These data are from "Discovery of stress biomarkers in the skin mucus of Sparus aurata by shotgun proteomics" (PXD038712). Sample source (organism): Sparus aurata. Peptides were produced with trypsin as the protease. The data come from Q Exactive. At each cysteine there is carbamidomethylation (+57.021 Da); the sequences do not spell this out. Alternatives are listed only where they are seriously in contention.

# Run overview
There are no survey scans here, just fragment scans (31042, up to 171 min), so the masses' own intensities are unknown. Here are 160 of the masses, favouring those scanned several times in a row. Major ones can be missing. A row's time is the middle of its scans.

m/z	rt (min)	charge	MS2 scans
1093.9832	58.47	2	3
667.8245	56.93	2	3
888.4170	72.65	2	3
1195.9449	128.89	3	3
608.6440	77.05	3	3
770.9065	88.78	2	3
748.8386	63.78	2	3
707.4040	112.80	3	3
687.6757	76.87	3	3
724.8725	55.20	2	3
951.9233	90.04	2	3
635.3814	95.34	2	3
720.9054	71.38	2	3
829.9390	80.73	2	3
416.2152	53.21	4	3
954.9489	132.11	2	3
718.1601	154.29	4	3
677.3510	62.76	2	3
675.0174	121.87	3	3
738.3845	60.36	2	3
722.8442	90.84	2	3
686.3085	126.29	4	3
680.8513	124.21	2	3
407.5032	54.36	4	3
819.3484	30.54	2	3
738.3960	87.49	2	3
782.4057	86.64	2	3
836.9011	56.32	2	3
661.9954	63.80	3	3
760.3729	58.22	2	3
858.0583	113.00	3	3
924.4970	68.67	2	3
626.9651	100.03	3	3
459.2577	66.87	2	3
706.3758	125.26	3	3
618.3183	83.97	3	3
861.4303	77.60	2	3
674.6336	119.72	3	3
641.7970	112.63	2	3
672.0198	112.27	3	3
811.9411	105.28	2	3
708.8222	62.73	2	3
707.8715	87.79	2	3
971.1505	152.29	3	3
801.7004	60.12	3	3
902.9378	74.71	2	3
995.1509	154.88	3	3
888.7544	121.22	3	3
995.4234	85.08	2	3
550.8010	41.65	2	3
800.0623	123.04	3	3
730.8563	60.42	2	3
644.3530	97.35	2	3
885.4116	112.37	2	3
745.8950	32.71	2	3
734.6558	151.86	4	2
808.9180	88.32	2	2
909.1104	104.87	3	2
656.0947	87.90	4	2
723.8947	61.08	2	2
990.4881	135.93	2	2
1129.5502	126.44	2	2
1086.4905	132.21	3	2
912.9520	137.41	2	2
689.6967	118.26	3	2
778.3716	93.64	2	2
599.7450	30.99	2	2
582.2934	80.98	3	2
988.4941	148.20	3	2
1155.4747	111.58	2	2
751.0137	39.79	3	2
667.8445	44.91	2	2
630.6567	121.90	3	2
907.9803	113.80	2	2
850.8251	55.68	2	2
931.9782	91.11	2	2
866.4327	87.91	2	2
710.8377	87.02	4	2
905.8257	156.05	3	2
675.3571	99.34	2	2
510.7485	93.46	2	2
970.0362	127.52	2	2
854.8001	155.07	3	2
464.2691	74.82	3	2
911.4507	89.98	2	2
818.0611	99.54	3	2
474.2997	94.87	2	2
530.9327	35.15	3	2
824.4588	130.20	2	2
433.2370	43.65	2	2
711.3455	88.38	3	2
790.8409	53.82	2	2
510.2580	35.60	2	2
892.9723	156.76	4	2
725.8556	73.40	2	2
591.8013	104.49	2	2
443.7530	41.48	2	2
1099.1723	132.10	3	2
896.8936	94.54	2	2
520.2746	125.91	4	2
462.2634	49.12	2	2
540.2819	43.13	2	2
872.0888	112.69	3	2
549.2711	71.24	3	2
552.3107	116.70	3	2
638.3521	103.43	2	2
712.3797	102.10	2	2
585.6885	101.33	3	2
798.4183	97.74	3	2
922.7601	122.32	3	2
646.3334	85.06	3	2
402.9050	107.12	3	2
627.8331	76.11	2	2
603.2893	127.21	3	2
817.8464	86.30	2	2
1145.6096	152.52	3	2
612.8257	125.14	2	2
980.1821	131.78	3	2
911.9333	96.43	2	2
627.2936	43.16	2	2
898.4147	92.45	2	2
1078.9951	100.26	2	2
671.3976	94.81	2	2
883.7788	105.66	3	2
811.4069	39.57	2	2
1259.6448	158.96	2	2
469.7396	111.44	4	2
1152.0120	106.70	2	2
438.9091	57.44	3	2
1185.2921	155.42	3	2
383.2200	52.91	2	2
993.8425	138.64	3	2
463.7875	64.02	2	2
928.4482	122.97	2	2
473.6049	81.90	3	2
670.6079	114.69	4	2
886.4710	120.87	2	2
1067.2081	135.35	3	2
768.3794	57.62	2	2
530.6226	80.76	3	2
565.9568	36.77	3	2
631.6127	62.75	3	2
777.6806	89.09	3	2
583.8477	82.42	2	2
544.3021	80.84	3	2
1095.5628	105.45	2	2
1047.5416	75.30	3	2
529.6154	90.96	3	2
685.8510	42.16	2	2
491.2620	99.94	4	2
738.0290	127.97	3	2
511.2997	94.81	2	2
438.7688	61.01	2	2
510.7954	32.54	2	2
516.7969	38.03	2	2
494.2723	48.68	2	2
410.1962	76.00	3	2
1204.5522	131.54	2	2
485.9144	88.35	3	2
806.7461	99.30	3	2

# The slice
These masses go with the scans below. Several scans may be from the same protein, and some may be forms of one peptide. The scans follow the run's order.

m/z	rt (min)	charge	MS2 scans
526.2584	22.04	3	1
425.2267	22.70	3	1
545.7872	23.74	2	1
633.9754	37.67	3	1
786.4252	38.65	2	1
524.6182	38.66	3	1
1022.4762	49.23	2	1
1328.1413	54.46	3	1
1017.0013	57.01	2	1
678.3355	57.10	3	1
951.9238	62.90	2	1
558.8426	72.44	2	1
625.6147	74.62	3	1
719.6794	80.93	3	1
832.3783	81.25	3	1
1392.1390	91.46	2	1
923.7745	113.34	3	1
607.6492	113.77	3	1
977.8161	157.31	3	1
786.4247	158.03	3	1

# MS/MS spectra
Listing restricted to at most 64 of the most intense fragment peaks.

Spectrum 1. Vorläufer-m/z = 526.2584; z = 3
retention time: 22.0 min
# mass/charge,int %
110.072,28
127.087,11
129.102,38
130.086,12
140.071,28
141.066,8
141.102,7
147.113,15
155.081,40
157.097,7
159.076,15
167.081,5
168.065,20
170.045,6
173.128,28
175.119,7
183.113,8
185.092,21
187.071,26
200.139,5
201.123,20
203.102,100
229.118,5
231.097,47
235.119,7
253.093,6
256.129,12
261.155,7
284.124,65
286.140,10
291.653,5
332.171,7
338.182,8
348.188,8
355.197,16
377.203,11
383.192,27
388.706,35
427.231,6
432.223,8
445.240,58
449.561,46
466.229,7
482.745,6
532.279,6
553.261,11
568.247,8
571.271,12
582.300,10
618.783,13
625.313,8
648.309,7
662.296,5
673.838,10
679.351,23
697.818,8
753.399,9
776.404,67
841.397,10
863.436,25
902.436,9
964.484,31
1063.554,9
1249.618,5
ID: TEPGEVTSPPHPSNK (99%)
Source protein: Heterogeneous nuclear ribonucleoprotein C (LOC115572462, A0A671WNG3)
Peak assignments:
imm(H) 110.072
int. PG-28 127.087
y1-18 129.102
y1-17 130.086
y1 147.113
int. PG 155.081
int. SP-28 157.097
int. GE-28 159.076
int. SP-18 167.081
int. VT-28 173.128
int. VT-18 183.113
int. SP 185.092
int. GE 187.071
int. VT 201.123
a2 203.102
int. EV 229.118
b2 231.097
int. PH 235.119
y2 261.155
int. EPG 284.124
int. GEV 286.140
y5^2 291.653
int. PPH 332.171
y3 348.188
int. PGEV 383.192
y7^2 388.706
y4-18 427.231
y8^2 432.223
y4 445.240
y13^3 449.561
y9^2 482.745
y10^2 532.279
int. PGEVTS 571.271
y5 582.300
y12^2 625.313
y13^2 673.838
y6 679.351
y7 776.404
y8 863.436
y9 964.484
y10 1063.554
y12 1249.618

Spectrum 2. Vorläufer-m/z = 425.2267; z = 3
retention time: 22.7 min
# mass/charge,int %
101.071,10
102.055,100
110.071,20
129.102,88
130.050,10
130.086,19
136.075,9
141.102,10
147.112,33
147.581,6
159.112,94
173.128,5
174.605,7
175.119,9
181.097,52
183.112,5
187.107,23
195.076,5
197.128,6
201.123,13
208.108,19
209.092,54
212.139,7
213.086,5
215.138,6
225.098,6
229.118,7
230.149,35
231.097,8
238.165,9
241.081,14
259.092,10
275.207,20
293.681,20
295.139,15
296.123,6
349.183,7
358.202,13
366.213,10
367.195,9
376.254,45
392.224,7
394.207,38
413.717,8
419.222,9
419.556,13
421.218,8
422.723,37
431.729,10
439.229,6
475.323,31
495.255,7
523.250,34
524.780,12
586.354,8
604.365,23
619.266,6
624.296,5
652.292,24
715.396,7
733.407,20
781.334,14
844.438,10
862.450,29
ID: unassigned

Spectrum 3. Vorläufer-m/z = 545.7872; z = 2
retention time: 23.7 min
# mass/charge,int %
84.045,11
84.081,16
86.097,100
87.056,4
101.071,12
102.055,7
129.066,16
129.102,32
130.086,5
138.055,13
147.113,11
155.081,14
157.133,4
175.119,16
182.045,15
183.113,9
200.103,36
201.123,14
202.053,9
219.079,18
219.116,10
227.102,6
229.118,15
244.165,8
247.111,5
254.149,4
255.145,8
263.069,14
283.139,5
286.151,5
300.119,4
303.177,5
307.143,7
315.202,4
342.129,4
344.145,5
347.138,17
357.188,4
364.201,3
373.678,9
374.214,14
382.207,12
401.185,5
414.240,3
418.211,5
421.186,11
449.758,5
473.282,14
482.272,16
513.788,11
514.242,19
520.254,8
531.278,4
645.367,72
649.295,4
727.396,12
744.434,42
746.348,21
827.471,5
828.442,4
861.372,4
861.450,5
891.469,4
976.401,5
ID: GAAM[Oxidation]VTAVAQR (99%)
Source protein: Phosphotransferase (LOC115594786, A0A671VAV2)
Peak assignments:
imm(Q-17) 84.045
a2 101.071
b2 129.066
y1 175.119
b3 200.103
b4-64 283.139
y2-17 286.151
y2 303.177
b4 347.138
y3-17 357.188
y3 374.214
b5-64 382.207
y4 473.282
prec-64^2 513.788
y6 645.367
y7 744.434
y8-64 827.471
y8 891.469

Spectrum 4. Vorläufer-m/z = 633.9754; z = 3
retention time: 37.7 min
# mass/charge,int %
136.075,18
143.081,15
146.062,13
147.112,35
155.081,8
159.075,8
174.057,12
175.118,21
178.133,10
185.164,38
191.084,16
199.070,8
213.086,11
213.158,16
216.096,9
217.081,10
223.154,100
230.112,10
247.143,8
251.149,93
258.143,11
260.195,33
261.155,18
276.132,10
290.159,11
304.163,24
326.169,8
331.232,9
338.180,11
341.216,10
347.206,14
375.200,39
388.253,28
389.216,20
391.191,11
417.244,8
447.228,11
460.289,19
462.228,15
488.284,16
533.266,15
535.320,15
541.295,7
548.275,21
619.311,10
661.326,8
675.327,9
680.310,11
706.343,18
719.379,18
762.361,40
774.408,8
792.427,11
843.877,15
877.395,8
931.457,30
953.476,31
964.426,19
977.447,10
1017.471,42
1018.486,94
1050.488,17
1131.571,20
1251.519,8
ID: SKPDLPPGMSQSEEAAQK (90%)
Source protein: PYM homolog 1, exon junction complex associated factor (PYM1, A0A671U422)
Peak assignments:
y1 147.112
y2-17 258.143
y4 417.244
b5 541.295
y6 675.327
y13^2 680.310
y7 762.361
b8-18 774.408
b8 792.427
b17^2 877.395
y9 977.447

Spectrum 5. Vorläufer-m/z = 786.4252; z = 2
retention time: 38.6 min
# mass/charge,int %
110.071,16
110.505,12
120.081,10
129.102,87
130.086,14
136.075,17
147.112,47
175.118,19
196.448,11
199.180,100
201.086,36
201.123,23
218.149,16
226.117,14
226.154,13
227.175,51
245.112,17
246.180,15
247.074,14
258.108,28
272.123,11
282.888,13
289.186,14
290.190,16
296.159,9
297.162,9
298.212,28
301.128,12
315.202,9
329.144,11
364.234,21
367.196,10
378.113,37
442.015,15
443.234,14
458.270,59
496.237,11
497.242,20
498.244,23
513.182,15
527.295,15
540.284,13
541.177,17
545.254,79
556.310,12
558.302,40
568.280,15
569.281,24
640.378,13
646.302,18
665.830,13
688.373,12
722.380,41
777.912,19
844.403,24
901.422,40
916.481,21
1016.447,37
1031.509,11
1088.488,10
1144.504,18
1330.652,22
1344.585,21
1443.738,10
ID: KLGELDLDEQQRK (90%)
Source protein: Dual specificity mitogen-activated protein kinase kinase 2 (MAP2K2, A0A671WQD6)
Peak assignments:
y1-18 129.102
y1-17 130.086
y1 147.112
y11^2 665.830
y5 688.373
y12^2 722.380
prec-17^2 777.912
y7 916.481
y8 1031.509
y11 1330.652
y12 1443.738

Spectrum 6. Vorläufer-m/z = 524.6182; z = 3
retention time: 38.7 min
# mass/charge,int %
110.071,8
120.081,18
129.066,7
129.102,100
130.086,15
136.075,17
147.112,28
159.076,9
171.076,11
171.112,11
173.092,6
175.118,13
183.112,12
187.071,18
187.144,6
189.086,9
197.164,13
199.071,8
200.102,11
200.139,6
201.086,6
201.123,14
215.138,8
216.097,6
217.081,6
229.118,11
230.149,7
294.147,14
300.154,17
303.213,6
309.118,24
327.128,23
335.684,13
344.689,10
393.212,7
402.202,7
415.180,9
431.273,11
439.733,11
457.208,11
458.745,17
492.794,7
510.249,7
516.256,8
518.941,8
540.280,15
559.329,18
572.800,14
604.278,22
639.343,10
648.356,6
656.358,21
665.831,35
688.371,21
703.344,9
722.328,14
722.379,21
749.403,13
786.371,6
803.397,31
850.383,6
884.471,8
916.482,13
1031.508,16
Same neutral mass as scan 5, at another charge and at about the same time. Recurring here: scan 5's y1, y5, y7, y8, y11^2 and y12^2.
ID: KLGELDLDEQQRK (99%)
Source protein: Dual specificity mitogen-activated protein kinase kinase 2 (MAP2K2, A0A671WQD6)
Peak assignments:
y1-18 129.102
y1-17 130.086
y1 147.112
int. LGE 300.154
y2 303.213
y5-18^2 335.684
y5^2 344.689
y6^2 402.202
int. GELD 415.180
y3 431.273
y7^2 458.745
y8^2 516.256
prec-17^3 518.941
y4 559.329
y9^2 572.800
b6 656.358
y11^2 665.831
y5 688.371
y12^2 722.379
y6-17 786.371
y6 803.397
b8 884.471
y7 916.482
y8 1031.508

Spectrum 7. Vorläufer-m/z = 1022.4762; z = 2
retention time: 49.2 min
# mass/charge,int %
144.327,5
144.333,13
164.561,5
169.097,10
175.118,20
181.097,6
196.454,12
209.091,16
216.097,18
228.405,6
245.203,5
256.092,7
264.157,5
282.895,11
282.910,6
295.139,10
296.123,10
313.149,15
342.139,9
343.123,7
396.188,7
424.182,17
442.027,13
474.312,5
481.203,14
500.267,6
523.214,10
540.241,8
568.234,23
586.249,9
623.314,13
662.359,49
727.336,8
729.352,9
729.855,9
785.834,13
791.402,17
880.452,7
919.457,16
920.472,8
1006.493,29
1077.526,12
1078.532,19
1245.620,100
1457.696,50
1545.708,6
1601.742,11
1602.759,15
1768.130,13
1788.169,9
ID: no confident match

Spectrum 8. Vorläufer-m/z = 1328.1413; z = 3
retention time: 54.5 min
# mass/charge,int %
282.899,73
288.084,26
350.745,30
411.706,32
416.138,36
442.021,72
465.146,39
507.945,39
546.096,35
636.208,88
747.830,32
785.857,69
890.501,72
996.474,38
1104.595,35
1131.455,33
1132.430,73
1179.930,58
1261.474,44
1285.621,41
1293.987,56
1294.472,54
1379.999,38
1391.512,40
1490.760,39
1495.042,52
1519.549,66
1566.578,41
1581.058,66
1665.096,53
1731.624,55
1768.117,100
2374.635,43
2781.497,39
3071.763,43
ID: SQEREDEEEEEEEEEEGEHVEGDDDGDSVNGDEDS (90%)
Source protein: Heterogeneous nuclear ribonucleoprotein C (LOC115572462, A0A671WNG3)
Peak assignments:
int. GDD 288.084
int. NGDE 416.138
y4 465.146
y6 636.208
b9 1132.430
b19^2 1179.930
b10 1261.474
b21^2 1293.987
b23^2 1379.999
b25^2 1495.042
b12 1519.549
b27^2 1581.058
b29-18^2 1665.096

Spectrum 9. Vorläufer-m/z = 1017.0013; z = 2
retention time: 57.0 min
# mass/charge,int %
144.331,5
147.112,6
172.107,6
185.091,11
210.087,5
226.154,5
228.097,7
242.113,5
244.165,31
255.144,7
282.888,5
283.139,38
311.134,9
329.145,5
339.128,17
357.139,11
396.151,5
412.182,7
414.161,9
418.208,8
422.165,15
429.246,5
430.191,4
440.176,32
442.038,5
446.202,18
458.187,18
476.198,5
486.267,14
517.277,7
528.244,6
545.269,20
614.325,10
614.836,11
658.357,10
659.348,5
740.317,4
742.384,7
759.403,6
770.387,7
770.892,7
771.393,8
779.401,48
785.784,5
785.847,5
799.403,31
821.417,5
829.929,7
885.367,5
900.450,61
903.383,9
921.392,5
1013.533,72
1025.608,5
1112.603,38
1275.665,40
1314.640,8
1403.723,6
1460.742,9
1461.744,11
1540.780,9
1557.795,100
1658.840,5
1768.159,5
ID: ESGTTPGQYVLTGQQGGQPK (99%)
Source protein: SHC-transforming protein 1 (SHC1, A0A671WEU5)
Peak assignments:
y1 147.112
y2-18 226.154
y2 244.165
int. PGQ 283.139
b4-18 357.139
y4 429.246
int. PGQY 446.202
b5-18 458.187
b5 476.198
y5 486.267
int. PGQYV 545.269
y6 614.325
int. PGQYVL 658.357
b8-18 740.317
y7 742.384
y15-17^2 770.892
y15-17^2 13C 771.393
y15^2 779.401
y8 799.403
y16-17^2 821.417
y16^2 829.929
y9 900.450
b9-18 903.383
b9 921.392
y10 1013.533
y11 1112.603
y12 1275.665
y13 1403.723
y14 1460.742
y14 13C 1461.744
y15-17 1540.780
y15 1557.795
y16 1658.840

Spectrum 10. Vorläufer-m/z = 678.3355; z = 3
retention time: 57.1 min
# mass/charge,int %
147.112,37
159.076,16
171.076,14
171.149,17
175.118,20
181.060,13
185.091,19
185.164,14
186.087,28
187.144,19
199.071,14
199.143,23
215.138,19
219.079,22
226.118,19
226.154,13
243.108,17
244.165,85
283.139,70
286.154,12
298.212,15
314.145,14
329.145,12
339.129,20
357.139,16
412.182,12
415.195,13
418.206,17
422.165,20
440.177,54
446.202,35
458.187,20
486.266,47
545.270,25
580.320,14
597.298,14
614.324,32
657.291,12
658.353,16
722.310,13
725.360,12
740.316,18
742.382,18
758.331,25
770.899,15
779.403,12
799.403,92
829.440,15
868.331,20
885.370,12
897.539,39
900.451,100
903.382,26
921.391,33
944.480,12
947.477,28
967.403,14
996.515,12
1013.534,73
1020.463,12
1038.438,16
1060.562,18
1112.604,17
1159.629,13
Same neutral mass as scan 9, at another charge and at about the same time. The peaks in common include that scan's y5, y6, y7, y8, y9, y10, y11 and y15^2.
ID: ESGTTPGQYVLTGQQGGQPK (99%)
Source protein: SHC-transforming protein 1 (SHC1, A0A671WEU5)
Peak assignments:
y1 147.112
int. GT 159.076
int. GQ 186.087
int. LT-28 187.144
b2-18 199.071
int. LT 215.138
int. QP 226.118
y2-18 226.154
int. QGG 243.108
y2 244.165
int. PGQ 283.139
int. GQQ 314.145
b4-18 357.139
int. TGQQ 415.195
int. PGQY 446.202
b5-18 458.187
y5 486.266
int. PGQYV 545.270
y6-17 597.298
y6 614.324
int. PGQYVL 658.353
y7-17 725.360
b8-18 740.316
y7 742.382
b8 758.331
y15^2 779.403
y8 799.403
y9 900.451
b9-18 903.382
b9 921.391
y10-17 996.515
y10 1013.534
b10 1020.463
y11 1112.604

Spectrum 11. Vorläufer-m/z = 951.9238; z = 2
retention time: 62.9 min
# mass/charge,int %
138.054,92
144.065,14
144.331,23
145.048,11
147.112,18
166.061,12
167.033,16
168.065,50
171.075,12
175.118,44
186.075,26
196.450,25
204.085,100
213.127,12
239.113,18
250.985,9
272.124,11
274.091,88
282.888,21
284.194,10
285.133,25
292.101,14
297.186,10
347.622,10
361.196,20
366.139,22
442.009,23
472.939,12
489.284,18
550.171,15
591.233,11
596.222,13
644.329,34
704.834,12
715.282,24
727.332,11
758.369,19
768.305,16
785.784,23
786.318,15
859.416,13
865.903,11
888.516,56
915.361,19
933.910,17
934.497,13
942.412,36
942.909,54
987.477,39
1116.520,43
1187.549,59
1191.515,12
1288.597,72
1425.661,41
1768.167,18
ID: AGSCTHTAEQTNPWWR at M+1 (99%)
Source protein: F-lectin (A0A190KRF1)
Peak assignments:
y1 175.118
y2 361.196
b6-18 596.222
y4 644.329
b7 715.282
y5 758.369
b8-18 768.305
b8 786.318
y6 859.416
b9 915.361
prec-18^2 942.412
prec-17^2 942.909
y7 987.477
y8 1116.520
y9 1187.549
y10 1288.597
y11 1425.661

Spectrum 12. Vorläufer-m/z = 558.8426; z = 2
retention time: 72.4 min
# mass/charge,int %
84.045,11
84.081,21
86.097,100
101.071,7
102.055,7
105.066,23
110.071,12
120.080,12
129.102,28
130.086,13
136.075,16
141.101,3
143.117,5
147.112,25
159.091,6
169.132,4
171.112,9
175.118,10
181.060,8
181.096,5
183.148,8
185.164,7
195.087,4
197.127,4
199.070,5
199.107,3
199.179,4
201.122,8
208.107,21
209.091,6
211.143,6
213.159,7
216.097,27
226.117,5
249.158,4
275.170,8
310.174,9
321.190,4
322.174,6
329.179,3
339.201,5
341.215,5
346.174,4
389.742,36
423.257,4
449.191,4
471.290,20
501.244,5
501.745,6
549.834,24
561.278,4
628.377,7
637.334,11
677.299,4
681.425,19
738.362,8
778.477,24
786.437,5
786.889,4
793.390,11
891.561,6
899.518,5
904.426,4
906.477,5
ID: QPLPPLPVGAK (99%)
Source protein: SHC-transforming protein 1 (SHC1, A0A671WEU5)
Peak assignments:
imm(Q-17) 84.045
imm(K-17) 84.081
imm(L/I) 86.097
a1 101.071
y1-18 129.102
y1-17 130.086
y1 147.112
int. PV-28 169.132
int. PL-28 183.148
int. PV 197.127
y2-17 201.122
b2-18 208.107
b2-17 209.091
int. PL 211.143
b2 226.117
y3 275.170
b3-18 321.190
b3-17 322.174
b3 339.201
y7^2 341.215
y8^2 389.742
y5 471.290
prec-18^2 549.834
b6-18 628.377
y7 681.425
y8 778.477
y9 891.561
Probably mixed in: SQLYTVIYK, 2+, precursor 557.81. Ions: b2 216.097, y2 310.174, b3 329.179, y3 423.257, y6 786.437, y7 899.518

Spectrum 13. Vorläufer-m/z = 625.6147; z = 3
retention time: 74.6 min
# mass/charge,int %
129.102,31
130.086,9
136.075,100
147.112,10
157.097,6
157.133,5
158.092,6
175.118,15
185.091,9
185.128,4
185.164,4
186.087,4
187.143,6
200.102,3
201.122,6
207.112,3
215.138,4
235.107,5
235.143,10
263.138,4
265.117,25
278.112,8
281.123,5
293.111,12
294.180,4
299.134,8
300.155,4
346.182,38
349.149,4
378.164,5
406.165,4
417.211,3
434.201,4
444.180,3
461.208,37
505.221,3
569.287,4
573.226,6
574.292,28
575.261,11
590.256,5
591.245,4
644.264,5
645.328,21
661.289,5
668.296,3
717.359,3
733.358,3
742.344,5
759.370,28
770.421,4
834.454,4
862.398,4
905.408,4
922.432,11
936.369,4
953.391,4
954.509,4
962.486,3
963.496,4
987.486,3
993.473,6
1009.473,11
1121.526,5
ID: YEPSNYGAAYNAIDGNR (99%)
Source protein: F-lectin (A0A190KRF1)
Peak assignments:
imm(Y) 136.075
int. PS-28 157.097
int. AI-28 157.133
y1-17 158.092
y1 175.118
int. PS 185.091
int. AI 185.128
int. NA 186.087
int. GAA 200.102
int. AY-28 207.112
int. AY 235.107
a2 265.117
int. NY 278.112
int. PSN-18 281.123
b2 293.111
int. PSN 299.134
int. AID 300.155
y3 346.182
int. AYN 349.149
y4-17 444.180
y4 461.208
b5-18 573.226
y5 574.292
int. PSNYGA 590.256
y6 645.328
y7-17 742.344
y7 759.370
y8-17 905.408
y8 922.432
b9-17 936.369
b9 953.391
y9 993.473
y11 1121.526

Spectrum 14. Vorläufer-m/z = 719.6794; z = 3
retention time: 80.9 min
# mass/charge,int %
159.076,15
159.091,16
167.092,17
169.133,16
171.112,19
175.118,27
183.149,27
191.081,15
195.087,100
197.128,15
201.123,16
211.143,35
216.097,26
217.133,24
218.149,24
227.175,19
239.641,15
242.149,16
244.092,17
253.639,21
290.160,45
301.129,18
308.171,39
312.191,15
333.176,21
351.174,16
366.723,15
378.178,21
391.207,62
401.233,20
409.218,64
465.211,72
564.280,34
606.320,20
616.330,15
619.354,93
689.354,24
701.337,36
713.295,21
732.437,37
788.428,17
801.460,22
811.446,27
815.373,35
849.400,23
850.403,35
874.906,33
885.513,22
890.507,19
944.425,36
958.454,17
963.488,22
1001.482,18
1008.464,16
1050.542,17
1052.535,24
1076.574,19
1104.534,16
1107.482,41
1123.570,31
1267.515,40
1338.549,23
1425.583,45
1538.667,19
ID: HGLTPLLSACYENHVSCAK (99%)
Source protein: Myotrophin (MTPN, A0A671WRJ5)
Peak assignments:
int. SA 159.076
a2 167.092
int. GL 171.112
int. PL-28 183.149
b2 195.087
y2-17 201.123
int. PL 211.143
int. EN-28 216.097
y2 218.149
int. LL 227.175
int. EN 244.092
b5^2 253.639
b3-18 290.160
b3 308.171
int. LTP 312.191
y6^2 351.174
b7^2 366.723
y3 378.178
b4-18 391.207
b8-18^2 401.233
b4 409.218
y4 465.211
y5 564.280
b6 619.354
y6 701.337
y12^2 713.295
b7 732.437
b8-18 801.460
y7 815.373
y15^2 874.906
b9 890.507
y8 944.425
y18-18^2 1001.482
b10 1050.542
y9 1107.482
y10 1267.515
y11 1338.549
y12 1425.583
y13 1538.667

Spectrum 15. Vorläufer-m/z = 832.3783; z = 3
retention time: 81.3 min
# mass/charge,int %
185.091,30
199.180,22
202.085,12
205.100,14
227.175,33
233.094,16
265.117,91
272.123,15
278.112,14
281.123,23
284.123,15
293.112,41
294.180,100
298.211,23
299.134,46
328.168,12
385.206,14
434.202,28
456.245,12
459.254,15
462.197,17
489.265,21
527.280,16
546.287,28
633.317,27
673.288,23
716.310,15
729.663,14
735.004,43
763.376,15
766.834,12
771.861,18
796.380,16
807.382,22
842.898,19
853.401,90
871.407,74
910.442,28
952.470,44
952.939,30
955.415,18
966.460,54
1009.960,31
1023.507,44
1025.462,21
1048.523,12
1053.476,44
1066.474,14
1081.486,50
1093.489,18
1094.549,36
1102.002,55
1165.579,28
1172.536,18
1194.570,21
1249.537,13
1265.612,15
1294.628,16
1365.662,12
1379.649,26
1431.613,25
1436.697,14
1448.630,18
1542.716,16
Compared with scan 13, the neutral mass is about 620.29 Da heavier. The peaks in common include that scan's b2. Moved by the same mass: scan 13's y3 to 966.460 (y8 here), y4 to 1081.486 (y9 here), y5 to 1194.570 (y10 here), y6 to 1265.612 (y11 here), y7 to 1379.649 (y12 here).
ID: YEPSNYGAAYNAIDGNRETDFK (99%)
Source protein: F-lectin (A0A190KRF1)
Peak assignments:
int. PS 185.091
a2 265.117
int. NY 278.112
int. PSN-18 281.123
b2 293.112
y2 294.180
int. PSN 299.134
int. PSNY 462.197
y20^3 735.004
y13^2 771.861
y14^2 807.382
y15^2 842.898
y16^2 871.407
y17^2 952.939
y8 966.460
y18^2 1009.960
y19^2 1053.476
y9 1081.486
y20-17^2 1093.489
y20^2 1102.002
y10 1194.570
y11 1265.612
y12 1379.649
y13 1542.716
Probably mixed in: MTGSDFDFAEMERK, 2+, precursor 832.36. Ions: b2 233.094, y6 763.376, y7 910.442, y8 1025.462, y9 1172.536, y12 1431.613

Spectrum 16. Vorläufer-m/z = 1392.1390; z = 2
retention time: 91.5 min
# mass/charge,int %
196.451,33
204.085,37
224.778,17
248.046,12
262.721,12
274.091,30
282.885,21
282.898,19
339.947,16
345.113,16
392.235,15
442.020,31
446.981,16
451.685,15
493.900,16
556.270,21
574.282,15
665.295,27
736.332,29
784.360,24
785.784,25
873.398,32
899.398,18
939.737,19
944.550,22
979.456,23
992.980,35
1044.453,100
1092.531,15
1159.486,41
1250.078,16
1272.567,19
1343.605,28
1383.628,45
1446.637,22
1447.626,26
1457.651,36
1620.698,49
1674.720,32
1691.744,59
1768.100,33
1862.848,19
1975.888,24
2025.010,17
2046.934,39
ID: ASQSSLYANGIAYNAIDGNHANNFDR (99%)
Source protein: F-lectin (A0A190KRF1)
Peak assignments:
b6-18 556.270
b6 574.282
y5 665.295
y6 736.332
y7 873.398
b10 979.456
y9 1044.453
b11 1092.531
y10 1159.486
y11 1272.567
y12 1343.605
prec-17^2 1383.628
y13 1457.651
y14 1620.698
y15-17 1674.720
y15 1691.744
y18 1975.888
y19 2046.934

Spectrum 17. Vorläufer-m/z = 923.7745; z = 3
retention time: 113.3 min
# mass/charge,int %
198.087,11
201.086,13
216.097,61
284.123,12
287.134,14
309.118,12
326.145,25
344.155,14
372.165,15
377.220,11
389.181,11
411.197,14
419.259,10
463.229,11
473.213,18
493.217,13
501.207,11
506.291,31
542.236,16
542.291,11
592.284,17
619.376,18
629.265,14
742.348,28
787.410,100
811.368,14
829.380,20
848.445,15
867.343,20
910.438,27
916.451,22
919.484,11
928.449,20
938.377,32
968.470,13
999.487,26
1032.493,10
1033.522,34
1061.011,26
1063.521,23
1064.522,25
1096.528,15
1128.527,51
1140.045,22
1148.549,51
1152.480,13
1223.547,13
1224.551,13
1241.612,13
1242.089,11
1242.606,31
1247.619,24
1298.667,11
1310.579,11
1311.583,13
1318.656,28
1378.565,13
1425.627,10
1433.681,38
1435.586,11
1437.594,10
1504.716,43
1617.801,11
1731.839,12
ID: SAGAGFSAGGAGFNLADAVDNANDISGSKK (99%)
Source protein: Keratin, type I cytoskeletal 13-like (LOC115575999, A0A671WD04) (or a close relative)
Peak assignments:
b3-18 198.087
b3 216.097
b4 287.134
b5-18 326.145
b5 344.155
y4 419.259
b6-18 473.213
y5 506.291
y6 619.376
y8 848.445
y9 919.484
y19^2 968.470
y21^2 1032.493
y10 1033.522
y22^2 1061.011
y23^2 1096.528
y24^2 1140.045
y11 1148.549
y26^2 1242.089
y12 1247.619
y13 1318.656
y14 1433.681
y15 1504.716
y16 1617.801
y17 1731.839

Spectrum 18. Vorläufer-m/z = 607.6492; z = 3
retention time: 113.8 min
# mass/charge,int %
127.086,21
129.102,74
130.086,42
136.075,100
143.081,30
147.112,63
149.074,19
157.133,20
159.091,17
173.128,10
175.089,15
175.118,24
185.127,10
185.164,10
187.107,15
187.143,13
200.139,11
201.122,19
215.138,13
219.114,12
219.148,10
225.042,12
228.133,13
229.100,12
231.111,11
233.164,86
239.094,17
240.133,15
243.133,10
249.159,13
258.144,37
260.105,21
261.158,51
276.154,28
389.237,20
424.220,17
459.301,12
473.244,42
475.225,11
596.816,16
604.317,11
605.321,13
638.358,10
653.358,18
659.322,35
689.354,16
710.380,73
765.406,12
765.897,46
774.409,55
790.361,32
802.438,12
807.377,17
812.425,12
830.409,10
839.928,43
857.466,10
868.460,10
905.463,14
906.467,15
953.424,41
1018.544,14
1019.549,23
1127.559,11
ID: AAMQNLNDRLAAYLEK (99%)
Source protein: Keratin, type I cytoskeletal 13-like (LOC115575999, A0A671WD04) (or a close relative)
Peak assignments:
y1-18 129.102
y1-17 130.086
imm(Y) 136.075
b2 143.081
y1 147.112
y2-18 258.144
y2 276.154
y3 389.237
y10^2 596.816
y5-18 605.321
y11^2 653.358
y12^2 710.380
y13-18^2 765.406
y13-17^2 765.897
y13^2 774.409
y14^2 839.928
b10 1127.559

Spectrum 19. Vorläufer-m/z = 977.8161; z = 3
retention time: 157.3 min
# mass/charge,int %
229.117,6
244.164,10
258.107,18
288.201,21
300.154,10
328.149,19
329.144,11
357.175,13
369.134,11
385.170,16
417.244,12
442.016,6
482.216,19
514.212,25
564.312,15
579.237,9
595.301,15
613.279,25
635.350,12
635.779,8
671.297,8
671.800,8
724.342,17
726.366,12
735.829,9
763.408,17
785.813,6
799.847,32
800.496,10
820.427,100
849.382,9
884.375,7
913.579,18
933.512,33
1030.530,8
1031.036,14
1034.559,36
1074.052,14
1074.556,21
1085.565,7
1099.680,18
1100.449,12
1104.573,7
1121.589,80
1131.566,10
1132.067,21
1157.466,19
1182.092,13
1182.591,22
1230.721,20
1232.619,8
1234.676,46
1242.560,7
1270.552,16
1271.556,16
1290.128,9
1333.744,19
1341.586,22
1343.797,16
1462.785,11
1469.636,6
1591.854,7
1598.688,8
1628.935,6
ID: ACHILECSEGLAQEVISTIGQAFELR (99%)
Source protein: SHC-transforming protein 1 (SHC1, A0A671WEU5)
Peak assignments:
int. EV 229.117
int. QE 258.107
y2 288.201
int. EGL 300.154
int. AQE 329.144
int. QEV 357.175
b3 369.134
y3 417.244
b4 482.216
y4 564.312
b10^2 579.237
b5 595.301
y5 635.350
b11^2 635.779
b12^2 671.297
b12^2 13C 671.800
b6 724.342
y6 763.408
b14^2 799.847
y7 820.427
b15^2 849.382
b7 884.375
y8 933.512
y9 1034.559
b9 1100.449
y10 1121.589
b10 1157.466
y11 1234.676
a11 1242.560
b11 1270.552
b11 13C 1271.556
y12 1333.744
b12 1341.586
y13 1462.785
b13 1469.636
b14 1598.688

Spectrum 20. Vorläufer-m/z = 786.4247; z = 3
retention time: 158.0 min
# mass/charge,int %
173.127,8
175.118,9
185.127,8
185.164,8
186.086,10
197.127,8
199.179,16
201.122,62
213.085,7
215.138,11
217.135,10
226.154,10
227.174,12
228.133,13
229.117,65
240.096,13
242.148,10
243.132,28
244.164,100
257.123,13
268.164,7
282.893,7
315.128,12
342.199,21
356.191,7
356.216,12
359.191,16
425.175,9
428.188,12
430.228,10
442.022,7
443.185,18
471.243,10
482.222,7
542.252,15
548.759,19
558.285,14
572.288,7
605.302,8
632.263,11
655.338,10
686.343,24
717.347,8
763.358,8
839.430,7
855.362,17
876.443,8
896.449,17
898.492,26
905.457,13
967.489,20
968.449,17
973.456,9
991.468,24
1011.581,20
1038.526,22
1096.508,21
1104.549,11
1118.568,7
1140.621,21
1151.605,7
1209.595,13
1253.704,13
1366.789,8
ID: DLIETYGQAIIELLVQQADPK (99%)
Source protein: Prosaposin (PSAP, A0A671YNA5)
Peak assignments:
int. AI 185.127
int. GQ 186.086
int. LI-28 199.179
a2 201.122
int. DP 213.085
int. IE-28 215.138
y2-18 226.154
int. LI 227.174
int. VQ 228.133
b2 229.117
int. IE 243.132
y2 244.164
int. QQ 257.123
int. QAD 315.128
b3 342.199
int. VQQ 356.191
int. LIE 356.216
y3 359.191
y4 430.228
int. QQAD 443.185
b4 471.243
y5 558.285
b5 572.288
y6 686.343
b6-18 717.347
y8 898.492
b9-18 973.456
b9 991.468
y9 1011.581
b10 1104.549
y10 1140.621
y11 1253.704
y12 1366.789
Probably mixed in: NYHPNTQIQILAAGAETMLFK, 3+, precursor 787.41. Ions: y7 839.430, y8 896.449, y9 967.489, b8 968.449, y10 1038.526, b9 1096.508, y11 1151.605, b10 1209.595

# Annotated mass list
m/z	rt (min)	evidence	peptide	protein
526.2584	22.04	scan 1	TEPGEVTSPPHPSNK	Heterogeneous nuclear ribonucleoprotein C (A0A671WNG3)
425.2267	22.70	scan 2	not assigned	-
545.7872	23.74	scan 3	GAAM[Oxidation]VTAVAQR	Phosphotransferase (A0A671VAV2)
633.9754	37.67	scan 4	SKPDLPPGMSQSEEAAQK	PYM1
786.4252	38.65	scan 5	KLGELDLDEQQRK	MAP2K2
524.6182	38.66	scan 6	KLGELDLDEQQRK	MAP2K2
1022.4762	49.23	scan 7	not assigned	-
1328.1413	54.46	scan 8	SQEREDEEEEEEEEEEGEHVEGDDDGDSVNGDEDS	Heterogeneous nuclear ribonucleoprotein C (A0A671WNG3)
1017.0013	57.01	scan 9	ESGTTPGQYVLTGQQGGQPK	SHC1
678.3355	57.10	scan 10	ESGTTPGQYVLTGQQGGQPK	SHC1
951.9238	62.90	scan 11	AGSCTHTAEQTNPWWR at M+1	F-lectin (A0A190KRF1)
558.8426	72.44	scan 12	QPLPPLPVGAK	SHC1
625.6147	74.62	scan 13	YEPSNYGAAYNAIDGNR	F-lectin (A0A190KRF1)
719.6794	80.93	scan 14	HGLTPLLSACYENHVSCAK	MTPN
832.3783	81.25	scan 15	YEPSNYGAAYNAIDGNRETDFK	F-lectin (A0A190KRF1)
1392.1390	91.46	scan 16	ASQSSLYANGIAYNAIDGNHANNFDR	F-lectin (A0A190KRF1)
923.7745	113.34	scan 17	SAGAGFSAGGAGFNLADAVDNANDISGSKK	Keratin, type I cytoskeletal 13-like (A0A671WD04) (or a close relative)
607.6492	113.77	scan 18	AAMQNLNDRLAAYLEK	Keratin, type I cytoskeletal 13-like (A0A671WD04) (or a close relative)
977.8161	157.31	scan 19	ACHILECSEGLAQEVISTIGQAFELR	SHC1
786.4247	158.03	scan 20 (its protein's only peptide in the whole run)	DLIETYGQAIIELLVQQADPK	PSAP (rests on one peptide)

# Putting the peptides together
- Scans 1 and 8: 2 peptides of Heterogeneous nuclear ribonucleoprotein C (LOC115572462, A0A671WNG3). These scans cover residues 233-247 and 293-327 of its 327 residues.
- Scans 9, 10, 12 and 19: 3 peptides of SHC-transforming protein 1 (SHC1, A0A671WEU5). These scans cover residues 301-326, 405-415 and 500-519 of its 571 residues.
- Scans 11, 13, 15 and 16: 4 peptides of F-lectin (A0A190KRF1). These scans cover residues 36-73 and 179-204 of its 312 residues.
- Scans 17 and 18: 2 peptides of Keratin, type I cytoskeletal 13-like (LOC115575999, A0A671WD04). These scans cover residues 46-91 of its 432 residues.